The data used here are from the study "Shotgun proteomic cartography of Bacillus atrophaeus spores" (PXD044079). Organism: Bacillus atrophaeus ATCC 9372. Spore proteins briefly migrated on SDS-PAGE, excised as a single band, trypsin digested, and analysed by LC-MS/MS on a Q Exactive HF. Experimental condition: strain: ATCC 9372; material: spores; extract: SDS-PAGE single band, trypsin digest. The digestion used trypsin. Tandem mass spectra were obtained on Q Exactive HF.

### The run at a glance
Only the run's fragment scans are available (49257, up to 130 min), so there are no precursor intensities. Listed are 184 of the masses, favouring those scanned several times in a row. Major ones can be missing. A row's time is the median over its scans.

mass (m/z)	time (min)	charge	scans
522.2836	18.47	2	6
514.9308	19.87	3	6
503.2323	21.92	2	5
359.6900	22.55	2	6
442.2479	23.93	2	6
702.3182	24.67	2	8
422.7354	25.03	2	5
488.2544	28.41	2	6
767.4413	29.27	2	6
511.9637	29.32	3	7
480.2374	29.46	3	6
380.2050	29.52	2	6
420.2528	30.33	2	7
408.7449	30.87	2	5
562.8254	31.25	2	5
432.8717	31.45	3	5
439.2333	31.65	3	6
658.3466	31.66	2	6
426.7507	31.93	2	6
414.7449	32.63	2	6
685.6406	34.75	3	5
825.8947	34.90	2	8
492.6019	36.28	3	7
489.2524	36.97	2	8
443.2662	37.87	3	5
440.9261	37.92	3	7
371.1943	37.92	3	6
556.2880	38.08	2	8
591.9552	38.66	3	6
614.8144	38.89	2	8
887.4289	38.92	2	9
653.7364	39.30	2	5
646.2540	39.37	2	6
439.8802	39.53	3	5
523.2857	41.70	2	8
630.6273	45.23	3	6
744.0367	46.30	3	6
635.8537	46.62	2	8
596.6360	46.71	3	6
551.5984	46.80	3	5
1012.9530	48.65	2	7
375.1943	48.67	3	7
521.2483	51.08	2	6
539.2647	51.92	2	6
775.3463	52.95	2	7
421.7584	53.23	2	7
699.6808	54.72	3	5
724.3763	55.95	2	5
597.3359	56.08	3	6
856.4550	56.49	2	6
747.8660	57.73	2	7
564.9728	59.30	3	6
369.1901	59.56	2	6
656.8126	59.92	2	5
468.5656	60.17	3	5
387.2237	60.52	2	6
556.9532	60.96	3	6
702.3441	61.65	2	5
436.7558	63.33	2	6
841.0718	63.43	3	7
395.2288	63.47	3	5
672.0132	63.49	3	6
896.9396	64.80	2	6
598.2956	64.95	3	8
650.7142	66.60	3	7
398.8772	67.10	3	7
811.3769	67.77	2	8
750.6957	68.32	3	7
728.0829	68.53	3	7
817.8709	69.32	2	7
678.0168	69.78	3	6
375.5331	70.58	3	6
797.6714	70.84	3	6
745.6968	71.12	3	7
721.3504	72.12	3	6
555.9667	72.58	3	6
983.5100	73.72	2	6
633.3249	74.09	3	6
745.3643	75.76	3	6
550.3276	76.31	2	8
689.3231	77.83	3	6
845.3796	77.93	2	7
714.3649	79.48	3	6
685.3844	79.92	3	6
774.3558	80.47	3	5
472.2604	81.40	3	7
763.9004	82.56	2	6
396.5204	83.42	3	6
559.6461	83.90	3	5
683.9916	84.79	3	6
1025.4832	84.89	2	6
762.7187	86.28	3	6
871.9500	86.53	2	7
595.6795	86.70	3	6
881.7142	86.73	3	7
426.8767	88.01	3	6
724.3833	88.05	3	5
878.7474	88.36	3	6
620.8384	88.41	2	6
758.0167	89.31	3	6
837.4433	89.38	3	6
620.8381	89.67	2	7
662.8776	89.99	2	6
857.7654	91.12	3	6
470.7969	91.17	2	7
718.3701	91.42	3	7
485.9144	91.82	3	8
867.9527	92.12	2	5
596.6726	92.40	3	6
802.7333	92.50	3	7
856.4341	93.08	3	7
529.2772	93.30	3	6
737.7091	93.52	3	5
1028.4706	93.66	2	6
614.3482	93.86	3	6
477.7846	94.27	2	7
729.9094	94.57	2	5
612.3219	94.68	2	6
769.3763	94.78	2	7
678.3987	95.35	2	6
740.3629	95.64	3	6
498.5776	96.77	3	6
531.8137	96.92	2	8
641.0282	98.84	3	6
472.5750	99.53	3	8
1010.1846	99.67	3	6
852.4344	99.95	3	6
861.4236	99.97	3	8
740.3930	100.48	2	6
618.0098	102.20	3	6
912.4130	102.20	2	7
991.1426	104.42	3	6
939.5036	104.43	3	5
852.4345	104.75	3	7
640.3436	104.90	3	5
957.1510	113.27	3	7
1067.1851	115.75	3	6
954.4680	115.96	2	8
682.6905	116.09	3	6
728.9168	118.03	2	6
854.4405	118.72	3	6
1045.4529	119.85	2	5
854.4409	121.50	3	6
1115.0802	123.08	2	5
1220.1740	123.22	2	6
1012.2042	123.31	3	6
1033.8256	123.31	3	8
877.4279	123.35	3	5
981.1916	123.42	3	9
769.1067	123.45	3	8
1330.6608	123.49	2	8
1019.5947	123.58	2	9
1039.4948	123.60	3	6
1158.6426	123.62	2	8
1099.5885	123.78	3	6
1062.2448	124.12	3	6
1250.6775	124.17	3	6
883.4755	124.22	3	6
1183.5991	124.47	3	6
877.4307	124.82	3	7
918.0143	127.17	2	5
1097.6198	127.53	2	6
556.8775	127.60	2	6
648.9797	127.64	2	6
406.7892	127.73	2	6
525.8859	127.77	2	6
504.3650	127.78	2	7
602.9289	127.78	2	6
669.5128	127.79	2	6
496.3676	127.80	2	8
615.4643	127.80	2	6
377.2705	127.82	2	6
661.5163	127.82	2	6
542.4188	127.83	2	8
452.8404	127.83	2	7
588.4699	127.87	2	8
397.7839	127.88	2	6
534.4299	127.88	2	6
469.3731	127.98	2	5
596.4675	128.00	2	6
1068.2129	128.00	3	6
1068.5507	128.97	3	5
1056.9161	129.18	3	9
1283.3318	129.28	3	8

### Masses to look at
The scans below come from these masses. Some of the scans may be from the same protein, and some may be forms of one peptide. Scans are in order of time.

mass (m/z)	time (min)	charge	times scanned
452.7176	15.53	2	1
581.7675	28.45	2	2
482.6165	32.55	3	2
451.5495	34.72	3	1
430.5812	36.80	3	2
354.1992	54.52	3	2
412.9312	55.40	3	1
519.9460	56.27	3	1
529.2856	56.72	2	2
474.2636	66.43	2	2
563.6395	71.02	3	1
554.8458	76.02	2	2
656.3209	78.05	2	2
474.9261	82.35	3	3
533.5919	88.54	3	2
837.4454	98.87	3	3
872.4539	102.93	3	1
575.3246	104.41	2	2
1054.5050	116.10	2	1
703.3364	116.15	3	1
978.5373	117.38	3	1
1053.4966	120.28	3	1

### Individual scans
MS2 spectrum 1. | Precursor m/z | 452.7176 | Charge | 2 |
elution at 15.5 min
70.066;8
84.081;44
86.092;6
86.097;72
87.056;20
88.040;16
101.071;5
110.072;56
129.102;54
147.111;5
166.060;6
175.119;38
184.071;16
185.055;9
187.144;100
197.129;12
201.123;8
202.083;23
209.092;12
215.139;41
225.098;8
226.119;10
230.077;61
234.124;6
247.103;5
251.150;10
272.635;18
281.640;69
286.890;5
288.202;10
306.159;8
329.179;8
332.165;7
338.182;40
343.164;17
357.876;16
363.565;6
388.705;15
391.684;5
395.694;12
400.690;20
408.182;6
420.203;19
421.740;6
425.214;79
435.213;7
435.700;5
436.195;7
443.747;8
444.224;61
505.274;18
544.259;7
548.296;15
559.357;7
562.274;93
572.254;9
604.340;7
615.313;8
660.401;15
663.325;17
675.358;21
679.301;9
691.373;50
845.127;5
Annotated peaks: immonium L/I = 86.097; a1 = 87.056; immonium D = 88.040; immonium H = 110.072; y1 = 175.119; a2 = 202.083; internal-HS = 225.098; b2 = 230.077; internal-IH = 251.150; y4-H2O²⁺ = 272.635; y4²⁺ = 281.640; y5-H2O²⁺ = 329.179; y2 = 338.182; b3 = 343.164; y6²⁺ = 395.694; y3 = 425.214; y4-H2O = 544.259; y4 = 562.274; y5 = 675.358
Rank 1: NDIHSYR [99%]
From: Threonine--tRNA ligase (thrS, A0ABM5LZS5)

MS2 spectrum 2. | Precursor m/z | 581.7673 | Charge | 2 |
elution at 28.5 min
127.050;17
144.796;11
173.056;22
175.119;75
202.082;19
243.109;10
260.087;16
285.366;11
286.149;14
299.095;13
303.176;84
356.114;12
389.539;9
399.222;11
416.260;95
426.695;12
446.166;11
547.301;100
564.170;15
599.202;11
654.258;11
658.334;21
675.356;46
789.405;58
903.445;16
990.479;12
Annotated peaks: b2 = 173.056; y1 = 175.119; internal-SN = 202.082; internal-NQ = 243.109; b3 = 260.087; y2-NH3 = 286.149; y2 = 303.176; y3 = 416.260; y4 = 547.301; b6-NH3 = 599.202; y5-NH3 = 658.334; y5 = 675.356; y6 = 789.405; y7 = 903.445; y8 = 990.479
Rank 1: GDSNNQMLQR [99%]
From: Threonine--tRNA ligase (thrS, A0ABM5LZS5)

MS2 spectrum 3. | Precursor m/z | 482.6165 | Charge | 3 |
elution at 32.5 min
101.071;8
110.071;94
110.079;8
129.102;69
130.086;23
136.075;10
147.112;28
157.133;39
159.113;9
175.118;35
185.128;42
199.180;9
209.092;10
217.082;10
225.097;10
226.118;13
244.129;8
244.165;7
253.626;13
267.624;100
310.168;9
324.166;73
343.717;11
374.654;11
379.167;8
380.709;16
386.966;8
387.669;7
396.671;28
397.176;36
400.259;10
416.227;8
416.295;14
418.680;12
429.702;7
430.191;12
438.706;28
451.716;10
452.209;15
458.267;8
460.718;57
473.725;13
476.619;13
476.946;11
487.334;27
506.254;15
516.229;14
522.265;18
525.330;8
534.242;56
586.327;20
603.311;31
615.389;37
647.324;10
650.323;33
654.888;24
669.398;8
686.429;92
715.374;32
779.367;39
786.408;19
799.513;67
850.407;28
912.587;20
Annotated peaks: immonium Q = 101.071; immonium H = 110.071; internal-LA-CO = 157.133; y1 = 175.118; internal-LA = 185.128; b2 = 225.097; b5²⁺ = 267.624; b6²⁺ = 324.166; y6²⁺ = 343.717; b4-H2O = 379.167; b7²⁺ = 380.709; b4 = 397.176; y7²⁺ = 400.259; b8²⁺ = 416.227; y3 = 416.295; y4 = 487.334; b5-H2O = 516.229; y9²⁺ = 525.330; b5 = 534.242; y5 = 615.389; b6 = 647.324; y12²⁺ = 654.888; y6-NH3 = 669.398; y6 = 686.429; y7 = 799.513; y8 = 912.587
Rank 1: HSTAHLLAQAIKR [99%]
From: Threonine--tRNA ligase (thrS, A0ABM5LZS5)

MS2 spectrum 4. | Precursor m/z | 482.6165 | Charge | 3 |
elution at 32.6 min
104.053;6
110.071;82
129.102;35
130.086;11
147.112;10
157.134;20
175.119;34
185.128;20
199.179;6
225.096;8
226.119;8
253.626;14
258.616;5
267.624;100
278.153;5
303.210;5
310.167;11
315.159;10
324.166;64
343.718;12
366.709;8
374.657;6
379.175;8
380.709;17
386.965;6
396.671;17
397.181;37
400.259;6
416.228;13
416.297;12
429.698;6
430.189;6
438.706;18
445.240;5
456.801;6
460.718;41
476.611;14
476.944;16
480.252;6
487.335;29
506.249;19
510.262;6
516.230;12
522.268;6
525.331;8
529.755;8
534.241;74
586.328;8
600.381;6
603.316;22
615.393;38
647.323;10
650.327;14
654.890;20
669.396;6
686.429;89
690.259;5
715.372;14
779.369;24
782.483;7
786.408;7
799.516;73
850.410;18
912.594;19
Same precursor as scan 3 and at about the same time. The peaks in common include scan 3's y5, y6, y6²⁺, y7, y7²⁺, y8, y9²⁺ and y12²⁺.
Annotated peaks: immonium H = 110.071; internal-LA-CO = 157.134; y1 = 175.119; internal-LA = 185.128; b2 = 225.096; b5-H2O²⁺ = 258.616; b5²⁺ = 267.624; y2 = 303.210; b6-H2O²⁺ = 315.159; b6²⁺ = 324.166; y6²⁺ = 343.718; b4-H2O = 379.175; b7²⁺ = 380.709; b4 = 397.181; y7²⁺ = 400.259; b8²⁺ = 416.228; y3 = 416.297; y8²⁺ = 456.801; parent-H2O³⁺ = 476.611; parent-NH3³⁺ = 476.944; b9²⁺ = 480.252; y4 = 487.335; a5 = 506.249; b5-H2O = 516.230; y9²⁺ = 525.331; b5 = 534.241; y5 = 615.393; b6 = 647.323; y12²⁺ = 654.890; y6-NH3 = 669.396; y6 = 686.429; y7-NH3 = 782.483; y7 = 799.516; y8 = 912.594
Rank 1: HSTAHLLAQAIKR [99%]
From: Threonine--tRNA ligase (thrS, A0ABM5LZS5)

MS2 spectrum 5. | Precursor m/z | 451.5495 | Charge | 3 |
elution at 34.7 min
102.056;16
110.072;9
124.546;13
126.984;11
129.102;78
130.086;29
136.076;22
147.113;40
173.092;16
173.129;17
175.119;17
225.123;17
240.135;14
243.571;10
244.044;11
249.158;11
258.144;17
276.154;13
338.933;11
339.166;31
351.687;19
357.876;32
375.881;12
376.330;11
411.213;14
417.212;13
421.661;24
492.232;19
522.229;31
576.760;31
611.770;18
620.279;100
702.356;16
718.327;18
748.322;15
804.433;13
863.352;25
Annotated peaks: immonium E = 102.056; y1-H2O = 129.102; y1-NH3 = 130.086; immonium Y = 136.076; y1 = 147.113; a2 = 173.129; y2-H2O = 258.144; y2 = 276.154; y4 = 492.232; internal-SYRD = 522.229; y9²⁺ = 576.760; y10-NH3²⁺ = 611.770; y10²⁺ = 620.279; y6 = 718.327
Rank 1: LSYRDPEDTEK [99%]
From: Threonine--tRNA ligase (thrS, A0ABM5LZS5)

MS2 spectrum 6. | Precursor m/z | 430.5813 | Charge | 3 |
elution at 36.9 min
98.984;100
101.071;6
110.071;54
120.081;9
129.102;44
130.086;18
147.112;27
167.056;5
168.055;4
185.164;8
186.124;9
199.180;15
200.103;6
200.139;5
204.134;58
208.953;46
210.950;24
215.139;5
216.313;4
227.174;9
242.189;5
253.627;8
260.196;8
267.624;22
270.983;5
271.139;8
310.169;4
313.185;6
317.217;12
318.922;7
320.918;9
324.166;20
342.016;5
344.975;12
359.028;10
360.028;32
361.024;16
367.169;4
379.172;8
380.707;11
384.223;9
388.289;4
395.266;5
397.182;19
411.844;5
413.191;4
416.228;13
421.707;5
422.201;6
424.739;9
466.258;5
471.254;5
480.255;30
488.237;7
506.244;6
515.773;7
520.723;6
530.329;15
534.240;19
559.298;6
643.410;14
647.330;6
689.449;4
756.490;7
Relative to scan 3, the neutral mass is about 156.11 Da lighter. The peaks in common include that scan's b4, b5, b5²⁺, b6, b6²⁺, b7²⁺ and b8²⁺. Shifted by that mass: scan 3's y3 to 260.196 (y2 here), y6 to 530.329 (y5 here), y7 to 643.410 (y6 here), y8 to 756.490 (y7 here).
Annotated peaks: immonium Q = 101.071; immonium H = 110.071; y1-H2O = 129.102; y1-NH3 = 130.086; y1 = 147.112; y2 = 260.196; b5²⁺ = 267.624; internal-AQA = 271.139; internal-LAQ = 313.185; b6²⁺ = 324.166; b4-H2O = 379.172; b7²⁺ = 380.707; internal-LAQA = 384.223; b4 = 397.182; b8²⁺ = 416.228; b9-H2O²⁺ = 471.254; b9²⁺ = 480.255; a5 = 506.244; b10²⁺ = 515.773; y5 = 530.329; b5 = 534.240; y6 = 643.410; b6 = 647.330; y7 = 756.490
Rank 1: HSTAHLLAQAIK [99%]
From: Threonine--tRNA ligase (thrS, A0ABM5LZS5)

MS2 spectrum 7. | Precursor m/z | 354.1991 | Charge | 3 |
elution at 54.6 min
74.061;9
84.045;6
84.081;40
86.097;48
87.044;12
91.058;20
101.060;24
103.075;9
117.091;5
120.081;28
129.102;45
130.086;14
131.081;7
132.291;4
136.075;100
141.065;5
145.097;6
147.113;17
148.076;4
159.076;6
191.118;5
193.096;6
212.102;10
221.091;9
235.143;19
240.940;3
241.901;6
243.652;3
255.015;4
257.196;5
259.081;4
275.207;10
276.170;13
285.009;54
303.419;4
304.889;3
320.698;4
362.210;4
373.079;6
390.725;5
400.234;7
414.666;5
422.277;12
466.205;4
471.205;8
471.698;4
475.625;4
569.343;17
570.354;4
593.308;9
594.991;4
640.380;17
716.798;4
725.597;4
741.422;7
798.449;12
Annotated peaks: y1²⁺ = 74.061; immonium K-NH3 = 84.081; immonium F = 120.081; y1-H2O = 129.102; y1-NH3 = 130.086; immonium Y = 136.075; y1 = 147.113; a2 = 235.143; y2-H2O = 257.196; y2 = 275.207; y5²⁺ = 320.698; y6-H2O²⁺ = 362.210; y7-H2O²⁺ = 390.725; y3 = 422.277; y4 = 569.343; y5 = 640.380; y6 = 741.422; y7 = 798.449
Rank 1: VYGTAFFKK [99%]
From: Threonine--tRNA ligase (thrS, A0ABM5LZS5)

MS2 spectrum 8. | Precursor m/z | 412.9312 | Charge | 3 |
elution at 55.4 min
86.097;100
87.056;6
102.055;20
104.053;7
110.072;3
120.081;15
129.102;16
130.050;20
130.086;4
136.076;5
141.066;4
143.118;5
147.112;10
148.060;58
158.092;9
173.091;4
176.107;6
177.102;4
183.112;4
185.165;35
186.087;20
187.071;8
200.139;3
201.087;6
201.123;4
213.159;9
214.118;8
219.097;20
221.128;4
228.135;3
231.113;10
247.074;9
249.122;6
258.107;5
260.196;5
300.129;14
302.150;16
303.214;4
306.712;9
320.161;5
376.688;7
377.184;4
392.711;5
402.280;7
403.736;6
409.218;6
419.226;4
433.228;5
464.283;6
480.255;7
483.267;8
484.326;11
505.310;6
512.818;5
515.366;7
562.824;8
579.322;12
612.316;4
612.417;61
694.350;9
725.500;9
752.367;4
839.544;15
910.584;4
Annotated peaks: immonium L/I = 86.097; immonium N = 87.056; y1-H2O = 129.102; y1-NH3 = 130.086; y1 = 147.112; a2 = 185.165; b2 = 213.159; internal-NAN = 300.129; y2 = 303.214; y5²⁺ = 306.712; y3 = 402.280; y9²⁺ = 512.818; y4 = 515.366; y5 = 612.417; y6 = 725.500; y7 = 839.544; y8 = 910.584
Rank 1: IVNANLPIVRK [99%]
From: Threonine--tRNA ligase (thrS, A0ABM5LZS5)
Likely interfering peptide: MDVAFSR, charge 2, m/z 413.20; its peaks: b2 = 247.074; y3 = 409.218; y4 = 480.255; y5 = 579.322; y6 = 694.350

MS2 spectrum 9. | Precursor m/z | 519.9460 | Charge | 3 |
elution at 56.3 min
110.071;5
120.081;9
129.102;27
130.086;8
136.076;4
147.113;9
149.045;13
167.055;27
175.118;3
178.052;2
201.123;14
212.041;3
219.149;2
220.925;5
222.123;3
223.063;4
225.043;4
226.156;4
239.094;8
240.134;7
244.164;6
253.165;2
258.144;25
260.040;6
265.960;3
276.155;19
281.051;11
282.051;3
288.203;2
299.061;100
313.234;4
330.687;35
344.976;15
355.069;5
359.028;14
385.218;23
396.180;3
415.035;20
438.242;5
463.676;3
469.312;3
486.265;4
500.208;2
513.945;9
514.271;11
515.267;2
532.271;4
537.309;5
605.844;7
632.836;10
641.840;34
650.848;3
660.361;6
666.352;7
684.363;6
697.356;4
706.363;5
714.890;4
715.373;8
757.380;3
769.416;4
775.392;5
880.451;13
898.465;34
Annotated peaks: y1-H2O = 129.102; y1-NH3 = 130.086; y1 = 147.113; y2-H2O = 258.144; y2 = 276.155; y5²⁺ = 330.687; internal-RVE = 385.218; b4-H2O = 438.242; parent-H2O³⁺ = 513.945; parent-NH3³⁺ = 514.271; b5-H2O = 537.309; b11-H2O²⁺ = 632.836; b11²⁺ = 641.840; y5 = 660.361; b6-H2O = 666.352; b6 = 684.363; b12-H2O²⁺ = 697.356; b12²⁺ = 706.363; y12²⁺ = 714.890; y6-H2O = 757.380; y6 = 775.392; b8-H2O = 880.451; b8 = 898.465
Rank 1: EGLRVEVDIRDEK [99%]
From: Threonine--tRNA ligase (thrS, A0ABM5LZS5)

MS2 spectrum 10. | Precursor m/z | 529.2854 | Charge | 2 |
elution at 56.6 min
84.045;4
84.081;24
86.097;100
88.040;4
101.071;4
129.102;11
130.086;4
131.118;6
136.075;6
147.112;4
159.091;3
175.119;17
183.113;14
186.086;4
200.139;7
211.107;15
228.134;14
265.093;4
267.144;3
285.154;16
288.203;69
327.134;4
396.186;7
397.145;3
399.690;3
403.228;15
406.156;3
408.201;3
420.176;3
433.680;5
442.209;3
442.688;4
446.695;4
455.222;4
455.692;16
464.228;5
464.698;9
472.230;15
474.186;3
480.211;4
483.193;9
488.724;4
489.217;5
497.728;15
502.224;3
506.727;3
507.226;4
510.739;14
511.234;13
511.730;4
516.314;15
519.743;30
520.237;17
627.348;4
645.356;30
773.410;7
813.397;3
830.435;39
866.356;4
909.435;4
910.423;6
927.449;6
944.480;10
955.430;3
Annotated peaks: immonium E-H2O = 84.045; immonium L/I = 86.097; immonium D = 88.040; immonium Q = 101.071; y1 = 175.119; internal-GQ = 186.086; a2 = 200.139; b2-NH3 = 211.107; b2 = 228.134; b3-H2O = 267.144; b3 = 285.154; y2 = 288.203; b4-NH3 = 396.186; y3 = 403.228; y8-NH3²⁺ = 464.228; y4 = 516.314; y5-H2O = 627.348; y5 = 645.356; y6 = 773.410; y7 = 830.435; y8-NH3 = 927.449; y8 = 944.480
Rank 1: LNGQEIDLR [99%]
From: Threonine--tRNA ligase (thrS, A0ABM5LZS5)

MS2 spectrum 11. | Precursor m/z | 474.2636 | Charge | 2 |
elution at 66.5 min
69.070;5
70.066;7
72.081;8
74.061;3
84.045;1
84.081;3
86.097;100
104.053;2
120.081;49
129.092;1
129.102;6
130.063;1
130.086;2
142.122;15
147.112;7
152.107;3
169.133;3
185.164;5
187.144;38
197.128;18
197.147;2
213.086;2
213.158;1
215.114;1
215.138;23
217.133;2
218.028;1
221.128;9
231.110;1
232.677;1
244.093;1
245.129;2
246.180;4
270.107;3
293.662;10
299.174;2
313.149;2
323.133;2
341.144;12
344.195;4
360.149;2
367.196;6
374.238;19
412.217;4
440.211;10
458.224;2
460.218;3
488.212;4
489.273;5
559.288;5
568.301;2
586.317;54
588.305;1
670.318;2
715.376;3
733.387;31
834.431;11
Annotated peaks: immonium P = 70.066; immonium V = 72.081; immonium T = 74.061; immonium K-NH3 = 84.081; immonium L/I = 86.097; immonium F = 120.081; y1-H2O = 129.102; y1-NH3 = 130.086; y1 = 147.112; a2 = 187.144; b2-H2O = 197.128; internal-PD = 213.086; b2 = 215.138; internal-FP-CO = 217.133; internal-DGA = 244.093; internal-FP = 245.129; y2 = 246.180; internal-PDG = 270.107; y6²⁺ = 293.662; internal-PDGA = 341.144; b3-H2O = 344.195; y7²⁺ = 367.196; y4 = 374.238; internal-PDGAV = 440.211; y6-H2O = 568.301; y6 = 586.317; y7-H2O = 715.376; y7 = 733.387; y8 = 834.431
Rank 1: ITFPDGAVK [99%]
From: Threonine--tRNA ligase (thrS, A0ABM5LZS5)

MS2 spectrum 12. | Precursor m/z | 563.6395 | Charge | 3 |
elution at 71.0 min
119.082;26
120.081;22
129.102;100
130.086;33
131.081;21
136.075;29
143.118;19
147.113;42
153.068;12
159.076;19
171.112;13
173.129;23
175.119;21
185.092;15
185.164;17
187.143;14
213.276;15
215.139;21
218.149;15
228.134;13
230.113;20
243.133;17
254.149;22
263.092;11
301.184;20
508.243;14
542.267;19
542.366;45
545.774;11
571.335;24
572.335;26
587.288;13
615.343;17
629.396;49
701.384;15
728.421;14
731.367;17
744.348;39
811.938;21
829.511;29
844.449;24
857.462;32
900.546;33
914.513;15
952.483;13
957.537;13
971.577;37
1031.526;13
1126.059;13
Annotated peaks: y1-H2O = 129.102; y1-NH3 = 130.086; a2 = 131.081; y1 = 147.113; b2 = 159.076; internal-AAS = 230.113; y5 = 542.366; y6 = 629.396; y8 = 829.511; y9 = 900.546; y10 = 971.577
Rank 1: GTTTEDIAASISPGLKK [90%]
From: Threonine--tRNA ligase (thrS, A0ABM5LZS5)

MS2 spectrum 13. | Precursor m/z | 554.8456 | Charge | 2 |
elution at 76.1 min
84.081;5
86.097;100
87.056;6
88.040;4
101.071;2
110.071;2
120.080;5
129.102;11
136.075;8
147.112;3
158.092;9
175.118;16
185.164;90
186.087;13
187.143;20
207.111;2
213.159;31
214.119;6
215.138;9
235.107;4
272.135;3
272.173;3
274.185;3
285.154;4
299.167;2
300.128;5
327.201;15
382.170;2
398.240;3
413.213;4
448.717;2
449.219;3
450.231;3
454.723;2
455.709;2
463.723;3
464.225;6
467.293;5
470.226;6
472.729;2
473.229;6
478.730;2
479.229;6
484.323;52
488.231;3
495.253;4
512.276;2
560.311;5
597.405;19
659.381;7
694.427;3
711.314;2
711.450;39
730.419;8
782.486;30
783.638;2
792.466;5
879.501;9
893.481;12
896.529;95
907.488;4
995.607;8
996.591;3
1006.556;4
Compared with scan 8, this peptide measures about 128.10 Da lighter. The peaks in common include scan 8's b2. Moved by the same mass: scan 8's y2 to 175.118 (y1 here), y3 to 274.185 (y2 here), y5 to 484.323 (y4 here), y6 to 597.405 (y5 here), y7 to 711.450 (y6 here).
Annotated peaks: immonium L/I = 86.097; immonium N = 87.056; y1-NH3 = 158.092; y1 = 175.118; a2 = 185.164; internal-NA = 186.087; b2 = 213.159; internal-VN = 214.119; y2 = 274.185; internal-VNA = 285.154; internal-NAN = 300.128; b3 = 327.201; b4 = 398.240; internal-NANL = 413.213; y4-NH3 = 467.293; y4 = 484.323; b5-NH3 = 495.253; b5 = 512.276; y5 = 597.405; y6-NH3 = 694.427; y6 = 711.450; y7 = 782.486; y8-NH3 = 879.501; y8 = 896.529
Rank 1: IVNANLPIVR [99%]
From: Threonine--tRNA ligase (thrS, A0ABM5LZS5)

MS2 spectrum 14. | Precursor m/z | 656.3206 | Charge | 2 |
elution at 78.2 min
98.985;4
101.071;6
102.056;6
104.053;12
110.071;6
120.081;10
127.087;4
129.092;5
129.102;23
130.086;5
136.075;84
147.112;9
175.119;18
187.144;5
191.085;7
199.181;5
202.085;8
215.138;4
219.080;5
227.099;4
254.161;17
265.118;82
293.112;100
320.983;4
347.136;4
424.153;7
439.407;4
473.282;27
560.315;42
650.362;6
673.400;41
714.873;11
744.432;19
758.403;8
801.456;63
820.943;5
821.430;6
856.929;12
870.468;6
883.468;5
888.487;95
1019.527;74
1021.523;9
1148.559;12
Annotated peaks: immonium Q = 101.071; immonium E = 102.056; immonium M = 104.053; immonium Y = 136.075; y1 = 175.119; internal-MS-CO = 191.085; internal-MS = 219.080; a2 = 265.118; b2 = 293.112; internal-MSGA = 347.136; b3 = 424.153; y4 = 473.282; y5 = 560.315; y6 = 673.400; y7 = 744.432; y8 = 801.456; y9 = 888.487; y10 = 1019.527; y11 = 1148.559
Rank 1: YEMSGALSGLQR [99%]
From: Threonine--tRNA ligase (thrS, A0ABM5LZS5)

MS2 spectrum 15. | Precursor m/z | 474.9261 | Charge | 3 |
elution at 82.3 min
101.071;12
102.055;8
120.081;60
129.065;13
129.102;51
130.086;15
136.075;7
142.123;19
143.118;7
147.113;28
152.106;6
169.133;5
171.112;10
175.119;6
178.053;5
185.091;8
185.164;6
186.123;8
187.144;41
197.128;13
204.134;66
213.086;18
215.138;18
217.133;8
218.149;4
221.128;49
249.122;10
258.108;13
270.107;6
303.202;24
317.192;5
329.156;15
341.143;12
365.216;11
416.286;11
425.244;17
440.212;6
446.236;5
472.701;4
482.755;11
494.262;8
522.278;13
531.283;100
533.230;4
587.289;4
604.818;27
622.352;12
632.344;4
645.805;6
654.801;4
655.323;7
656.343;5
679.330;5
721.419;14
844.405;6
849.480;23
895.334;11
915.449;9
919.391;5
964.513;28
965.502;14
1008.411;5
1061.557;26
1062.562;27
Compared with scan 11, the neutral mass is about 475.24 Da heavier. The peaks in common include scan 11's b2 and y1. Moved by the same mass, divided by the ion's charge: that scan's y2 to 721.419 (y6 here), y4 to 849.480 (y8 here), y6 to 1061.557 (y10 here), y6²⁺ to 531.283 (y10²⁺ here), y7²⁺ to 604.818 (y11²⁺ here).
Annotated peaks: internal-GA-CO = 101.071; immonium E = 102.055; immonium F = 120.081; internal-GA = 129.065; y1-H2O = 129.102; y1-NH3 = 130.086; internal-AV-CO = 143.118; y1 = 147.113; internal-AV = 171.112; internal-PD-CO = 185.091; a2 = 187.144; b2-H2O = 197.128; internal-PD = 213.086; b2 = 215.138; y2 = 218.149; internal-TF-CO = 221.128; internal-TF = 249.122; internal-PDG = 270.107; internal-PDGA = 341.143; y3 = 365.216; y8²⁺ = 425.244; internal-PDGAV = 440.212; y9²⁺ = 482.755; y4 = 494.262; y10-H2O²⁺ = 522.278; y10²⁺ = 531.283; y11²⁺ = 604.818; y5 = 622.352; y6 = 721.419; y8 = 849.480; y9 = 964.513; y10 = 1061.557; y10 isotope = 1062.562
Rank 1: ITFPDGAVKEFAK [99%]
From: Threonine--tRNA ligase (thrS, A0ABM5LZS5)

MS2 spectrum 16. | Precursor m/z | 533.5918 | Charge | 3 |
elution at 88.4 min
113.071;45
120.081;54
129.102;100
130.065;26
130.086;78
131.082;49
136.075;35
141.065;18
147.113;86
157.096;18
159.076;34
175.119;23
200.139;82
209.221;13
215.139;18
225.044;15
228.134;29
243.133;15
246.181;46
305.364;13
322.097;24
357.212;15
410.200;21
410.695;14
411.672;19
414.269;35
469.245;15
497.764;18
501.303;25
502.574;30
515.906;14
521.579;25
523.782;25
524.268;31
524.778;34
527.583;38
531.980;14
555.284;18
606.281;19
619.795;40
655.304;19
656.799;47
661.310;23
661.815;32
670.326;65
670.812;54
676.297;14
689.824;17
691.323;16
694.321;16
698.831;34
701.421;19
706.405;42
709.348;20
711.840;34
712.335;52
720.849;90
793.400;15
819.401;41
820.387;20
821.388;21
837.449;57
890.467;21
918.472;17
Annotated peaks: y1-H2O = 129.102; y1-NH3 = 130.086; a2 = 131.082; b2-H2O = 141.065; y1 = 147.113; b2 = 159.076; y4 = 414.269; y5 = 501.303; parent-H2O³⁺ = 527.583; y11²⁺ = 555.284; y12²⁺ = 619.795; y13-H2O²⁺ = 661.310; y13-NH3²⁺ = 661.815; y13²⁺ = 670.326; y7 = 701.421; y14-H2O²⁺ = 711.840; y14-NH3²⁺ = 712.335; y14²⁺ = 720.849
Rank 1: GTTTEDIAASISPGLK with a calcium ion in place of two protons (+37.947 Da); the site is not settled [90%]
From: Threonine--tRNA ligase (thrS, A0ABM5LZS5)

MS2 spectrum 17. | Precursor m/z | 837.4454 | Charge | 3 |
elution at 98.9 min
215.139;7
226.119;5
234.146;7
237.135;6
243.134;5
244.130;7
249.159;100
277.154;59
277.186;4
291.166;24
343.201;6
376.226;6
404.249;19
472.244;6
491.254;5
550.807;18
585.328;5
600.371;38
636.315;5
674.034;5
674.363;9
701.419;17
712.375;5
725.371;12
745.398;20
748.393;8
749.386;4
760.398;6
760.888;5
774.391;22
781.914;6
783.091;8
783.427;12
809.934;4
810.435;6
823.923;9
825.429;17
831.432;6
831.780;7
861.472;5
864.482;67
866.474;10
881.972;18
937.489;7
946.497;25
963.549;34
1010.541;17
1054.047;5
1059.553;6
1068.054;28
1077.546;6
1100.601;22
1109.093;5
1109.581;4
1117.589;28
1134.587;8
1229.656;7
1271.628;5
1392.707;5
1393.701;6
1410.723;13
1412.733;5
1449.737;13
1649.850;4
Annotated peaks: internal-EL-CO = 215.139; y2 = 234.146; internal-HV = 237.135; internal-EL = 243.134; internal-DK = 244.130; a2 = 249.159; b2 = 277.154; y3 = 291.166; internal-VDK = 343.201; b3 = 376.226; y4 = 404.249; b4 = 491.254; y10²⁺ = 550.807; y6 = 600.371; y7 = 701.419; y19³⁺ = 712.375; y13²⁺ = 725.371; y20³⁺ = 745.398; b6 = 748.393; b13²⁺ = 774.391; y14²⁺ = 781.914; y21³⁺ = 783.091; y21³⁺ isotope = 783.427; b14²⁺ = 823.923; y15²⁺ = 825.429; parent-H2O³⁺ = 831.432; b7 = 861.472; y8 = 864.482; y16²⁺ = 881.972; y17-H2O²⁺ = 937.489; y17²⁺ = 946.497; y9 = 963.549; y18²⁺ = 1010.541; b18²⁺ = 1054.047; y19²⁺ = 1068.054; y10 = 1100.601; y20²⁺ = 1117.589; y11 = 1229.656; y12 = 1392.707; b12-NH3 = 1393.701; b12 = 1410.723; y13 = 1449.737; y15 = 1649.850
Rank 1: YIVDKELSLGYEHVYTPVLGSK [99%]
From: Threonine--tRNA ligase (thrS, A0ABM5LZS5)

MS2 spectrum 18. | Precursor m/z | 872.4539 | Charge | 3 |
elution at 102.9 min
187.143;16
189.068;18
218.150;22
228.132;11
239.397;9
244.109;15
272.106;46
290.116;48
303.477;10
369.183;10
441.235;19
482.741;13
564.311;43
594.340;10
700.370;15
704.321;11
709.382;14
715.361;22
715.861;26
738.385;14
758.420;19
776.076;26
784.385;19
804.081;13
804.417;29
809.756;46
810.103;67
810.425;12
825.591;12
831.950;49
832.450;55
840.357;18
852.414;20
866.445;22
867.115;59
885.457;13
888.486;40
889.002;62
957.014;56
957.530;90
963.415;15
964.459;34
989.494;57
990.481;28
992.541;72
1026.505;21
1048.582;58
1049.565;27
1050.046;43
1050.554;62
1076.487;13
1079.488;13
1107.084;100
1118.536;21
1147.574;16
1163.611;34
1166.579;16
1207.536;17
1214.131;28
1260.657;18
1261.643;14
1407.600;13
Annotated peaks: b2 = 189.068; internal-LN = 228.132; b3-H2O = 272.106; b3 = 290.116; internal-RPD = 369.183; y4 = 564.311; y11-NH3²⁺ = 700.370; y12²⁺ = 758.420; y19³⁺ = 776.076; b14²⁺ = 784.385; y20³⁺ = 809.756; y13²⁺ = 831.950; y13²⁺ isotope = 832.450; b8 = 840.357; parent-H2O³⁺ = 866.445; y14²⁺ = 888.486; y15²⁺ = 957.014; y16²⁺ = 992.541; b18²⁺ = 1026.505; y8 = 1048.582; y17²⁺ = 1050.046; y17²⁺ isotope = 1050.554; y18²⁺ = 1107.084; y9 = 1163.611; y20²⁺ = 1214.131; y10 = 1260.657
Rank 1: GMTLNDAHIFVRPDQIKDEFIR [99%]
From: Threonine--tRNA ligase (thrS, A0ABM5LZS5)

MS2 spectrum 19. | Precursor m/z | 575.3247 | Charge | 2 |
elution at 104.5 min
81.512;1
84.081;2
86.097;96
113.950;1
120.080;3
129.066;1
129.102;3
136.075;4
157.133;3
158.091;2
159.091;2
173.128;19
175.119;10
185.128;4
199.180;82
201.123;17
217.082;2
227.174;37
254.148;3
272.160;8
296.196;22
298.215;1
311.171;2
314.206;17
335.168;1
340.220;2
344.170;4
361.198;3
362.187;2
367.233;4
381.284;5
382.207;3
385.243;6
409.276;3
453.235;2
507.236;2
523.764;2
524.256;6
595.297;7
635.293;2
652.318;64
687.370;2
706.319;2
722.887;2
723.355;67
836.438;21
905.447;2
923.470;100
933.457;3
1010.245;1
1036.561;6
Annotated peaks: immonium L/I = 86.097; internal-AG = 129.066; immonium Y = 136.075; internal-LA-CO = 157.133; y1-NH3 = 158.091; immonium W = 159.091; internal-LS-CO = 173.128; y1 = 175.119; internal-LA = 185.128; a2 = 199.180; internal-LS = 201.123; b2 = 227.174; internal-SLA-H2O = 254.148; internal-SLA = 272.160; b3-H2O = 296.196; b3 = 314.206; y2-NH3 = 344.170; y2 = 361.198; internal-LSLA = 385.243; b4-H2O = 409.276; y8-H2O²⁺ = 453.235; y3-NH3 = 507.236; y3 = 524.256; y4 = 595.297; y5-NH3 = 635.293; y5 = 652.318; y6 = 723.355; y7 = 836.438; y8 = 923.470; y9 = 1036.561
Rank 1: LLSLAGAYWR [99%]
From: Threonine--tRNA ligase (thrS, A0ABM5LZS5)

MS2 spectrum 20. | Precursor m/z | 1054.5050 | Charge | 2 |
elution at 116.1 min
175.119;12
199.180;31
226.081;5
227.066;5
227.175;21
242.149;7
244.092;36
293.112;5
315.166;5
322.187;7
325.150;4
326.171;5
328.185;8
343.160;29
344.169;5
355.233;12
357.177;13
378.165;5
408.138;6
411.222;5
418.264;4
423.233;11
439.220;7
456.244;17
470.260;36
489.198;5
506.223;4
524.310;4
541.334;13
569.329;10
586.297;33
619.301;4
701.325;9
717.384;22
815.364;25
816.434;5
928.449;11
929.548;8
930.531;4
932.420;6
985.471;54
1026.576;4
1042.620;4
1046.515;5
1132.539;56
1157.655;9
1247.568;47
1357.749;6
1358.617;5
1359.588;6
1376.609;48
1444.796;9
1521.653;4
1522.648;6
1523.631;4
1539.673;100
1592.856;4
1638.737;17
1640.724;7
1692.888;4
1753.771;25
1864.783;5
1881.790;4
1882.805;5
Annotated peaks: y1 = 175.119; a2 = 199.180; b2 = 227.175; internal-IQ = 242.149; internal-QD = 244.092; internal-YE = 293.112; y2 = 322.187; internal-QDV = 343.160; b3 = 355.233; internal-IQD = 357.177; internal-DVY = 378.165; internal-YED = 408.138; y3 = 423.233; internal-IQDV = 456.244; b4 = 470.260; internal-QDVY = 506.223; a5 = 541.334; b5 = 569.329; y4 = 586.297; y5 = 701.325; y6 = 815.364; y7 = 928.449; y8 = 985.471; y9 = 1132.539; y10 = 1247.568; y11-NH3 = 1359.588; y11 = 1376.609; y12-H2O = 1521.653; y12-NH3 = 1522.648; y12 = 1539.673; y13 = 1638.737; y14 = 1753.771; y15-NH3 = 1864.783
Rank 1: LIQDVYEDFGLNDYTFR [99%]
From: Threonine--tRNA ligase (thrS, A0ABM5LZS5)

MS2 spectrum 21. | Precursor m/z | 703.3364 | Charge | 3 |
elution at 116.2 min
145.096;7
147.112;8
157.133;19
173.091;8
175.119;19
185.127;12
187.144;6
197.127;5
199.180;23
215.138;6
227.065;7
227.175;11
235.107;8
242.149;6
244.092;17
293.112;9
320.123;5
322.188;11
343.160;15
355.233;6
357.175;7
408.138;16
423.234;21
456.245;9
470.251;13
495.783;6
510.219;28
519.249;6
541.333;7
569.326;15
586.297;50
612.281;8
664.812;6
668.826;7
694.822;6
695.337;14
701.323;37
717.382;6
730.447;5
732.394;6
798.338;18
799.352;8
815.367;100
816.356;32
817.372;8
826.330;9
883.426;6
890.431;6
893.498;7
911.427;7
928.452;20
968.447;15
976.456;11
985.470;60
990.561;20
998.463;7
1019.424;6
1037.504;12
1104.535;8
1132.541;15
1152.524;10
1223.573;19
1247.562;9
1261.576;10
The same neutral mass as scan 20, in a different charge state and at about the same time. Recurring here: that scan's y3, y4, y5, y6, y7, y8, y9 and y10.
Annotated peaks: y1 = 175.119; a2 = 199.180; b2 = 227.175; internal-IQ = 242.149; internal-QD = 244.092; internal-YE = 293.112; internal-DFG = 320.123; y2 = 322.188; internal-QDV = 343.160; b3 = 355.233; internal-IQD = 357.175; internal-YED = 408.138; y3 = 423.234; internal-IQDV = 456.245; a5 = 541.333; b5 = 569.326; y4 = 586.297; y5 = 701.323; b6 = 732.394; y6-NH3 = 798.338; y6 = 815.367; y7-NH3 = 911.427; y7 = 928.452; y8-NH3 = 968.447; b8 = 976.456; y8 = 985.470; y9 = 1132.541; y10 = 1247.562
Rank 1: LIQDVYEDFGLNDYTFR [99%]
From: Threonine--tRNA ligase (thrS, A0ABM5LZS5)

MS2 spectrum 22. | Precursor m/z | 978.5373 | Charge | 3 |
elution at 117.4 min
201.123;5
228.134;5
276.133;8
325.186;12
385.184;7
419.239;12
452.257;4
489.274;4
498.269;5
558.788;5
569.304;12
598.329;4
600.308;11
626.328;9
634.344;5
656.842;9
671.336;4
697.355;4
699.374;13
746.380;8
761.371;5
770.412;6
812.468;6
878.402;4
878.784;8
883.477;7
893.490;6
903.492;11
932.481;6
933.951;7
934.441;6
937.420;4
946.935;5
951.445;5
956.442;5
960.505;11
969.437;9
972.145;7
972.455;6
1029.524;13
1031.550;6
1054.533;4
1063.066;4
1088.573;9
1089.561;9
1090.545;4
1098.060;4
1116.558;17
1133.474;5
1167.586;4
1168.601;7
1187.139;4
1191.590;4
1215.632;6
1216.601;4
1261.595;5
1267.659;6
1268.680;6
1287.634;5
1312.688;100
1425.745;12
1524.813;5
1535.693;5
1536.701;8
Annotated peaks: y2-NH3 = 201.123; internal-PVQ = 325.186; internal-PTW = 385.184; internal-LPTW = 498.269; y10²⁺ = 558.788; internal-PTWLA = 569.304; a6 = 598.329; internal-PVQFQ = 600.308; b6 = 626.328; y12²⁺ = 656.842; y6 = 746.380; y8 = 932.481; y9 = 1029.524; y10 = 1116.558; y11 = 1215.632; b24-NH3²⁺ = 1268.680; y12 = 1312.688; y14 = 1524.813
Rank 1: GALPTWLAPVQFQVIPVSPSVHLDYAK [90%]
From: Threonine--tRNA ligase (thrS, A0ABM5LZS5)

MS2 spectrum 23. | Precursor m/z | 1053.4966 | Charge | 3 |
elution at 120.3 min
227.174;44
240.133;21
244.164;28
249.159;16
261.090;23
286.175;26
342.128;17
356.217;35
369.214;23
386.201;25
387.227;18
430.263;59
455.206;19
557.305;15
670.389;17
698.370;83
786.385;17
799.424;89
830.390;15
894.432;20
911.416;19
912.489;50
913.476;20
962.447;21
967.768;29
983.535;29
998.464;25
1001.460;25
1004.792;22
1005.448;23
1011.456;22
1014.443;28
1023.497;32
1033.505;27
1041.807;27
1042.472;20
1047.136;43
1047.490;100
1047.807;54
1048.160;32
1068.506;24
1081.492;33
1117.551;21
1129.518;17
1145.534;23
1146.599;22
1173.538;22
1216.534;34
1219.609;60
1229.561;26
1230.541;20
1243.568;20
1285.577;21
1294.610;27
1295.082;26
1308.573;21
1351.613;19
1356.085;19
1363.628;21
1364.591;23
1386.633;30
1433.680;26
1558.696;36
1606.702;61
Annotated peaks: y2 = 244.164; internal-AIT = 286.175; internal-PED = 342.128; b6 = 557.305; b7 = 670.389; y6 = 698.370; b8 = 799.424; y8 = 912.489; b9 = 913.476; y9 = 983.535; parent-H2O³⁺ = 1047.490; parent-NH3³⁺ = 1047.807; b11 = 1117.551; b14 = 1558.696
Rank 1: FGVGPVIENGFYYDVEMEEAITPEDLPK [90%]
From: Threonine--tRNA ligase (thrS, A0ABM5LZS5)

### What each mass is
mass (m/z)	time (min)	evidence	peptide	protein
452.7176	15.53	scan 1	NDIHSYR	thrS
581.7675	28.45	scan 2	GDSNNQMLQR	thrS
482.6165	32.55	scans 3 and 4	HSTAHLLAQAIKR	thrS
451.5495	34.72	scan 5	LSYRDPEDTEK	thrS
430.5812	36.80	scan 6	HSTAHLLAQAIK	thrS
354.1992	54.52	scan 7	VYGTAFFKK	thrS
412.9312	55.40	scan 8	IVNANLPIVRK	thrS
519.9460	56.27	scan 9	EGLRVEVDIRDEK	thrS
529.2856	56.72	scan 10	LNGQEIDLR	thrS
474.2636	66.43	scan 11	ITFPDGAVK	thrS
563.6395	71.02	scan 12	GTTTEDIAASISPGLKK	thrS
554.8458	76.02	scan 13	IVNANLPIVR	thrS
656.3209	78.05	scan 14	YEMSGALSGLQR	thrS
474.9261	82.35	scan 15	ITFPDGAVKEFAK	thrS
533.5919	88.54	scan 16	GTTTEDIAASISPGLK with a calcium ion in place of two protons (+37.947 Da); the site is not settled	thrS
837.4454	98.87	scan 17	YIVDKELSLGYEHVYTPVLGSK	thrS
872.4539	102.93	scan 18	GMTLNDAHIFVRPDQIKDEFIR	thrS
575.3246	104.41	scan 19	LLSLAGAYWR	thrS
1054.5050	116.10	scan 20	LIQDVYEDFGLNDYTFR	thrS
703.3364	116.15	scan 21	LIQDVYEDFGLNDYTFR	thrS
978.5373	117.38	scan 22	GALPTWLAPVQFQVIPVSPSVHLDYAK	thrS
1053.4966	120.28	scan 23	FGVGPVIENGFYYDVEMEEAITPEDLPK	thrS

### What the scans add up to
- Scans 1, 2, 3, 4, 5, 6, 7, 8, 9, 10, 11, 12, 13, 14, 15, 16, 17, 18, 19, 20, 21, 22 and 23: 21 peptides of Threonine--tRNA ligase (thrS, A0ABM5LZS5). These scans cover residues 7-36, 43-51, 76-88, 95-122, 130-140, 200-228, 283-304, 347-353, 368-379, 382-403, 407-434, 539-565 and 574-586 of its 643 residues.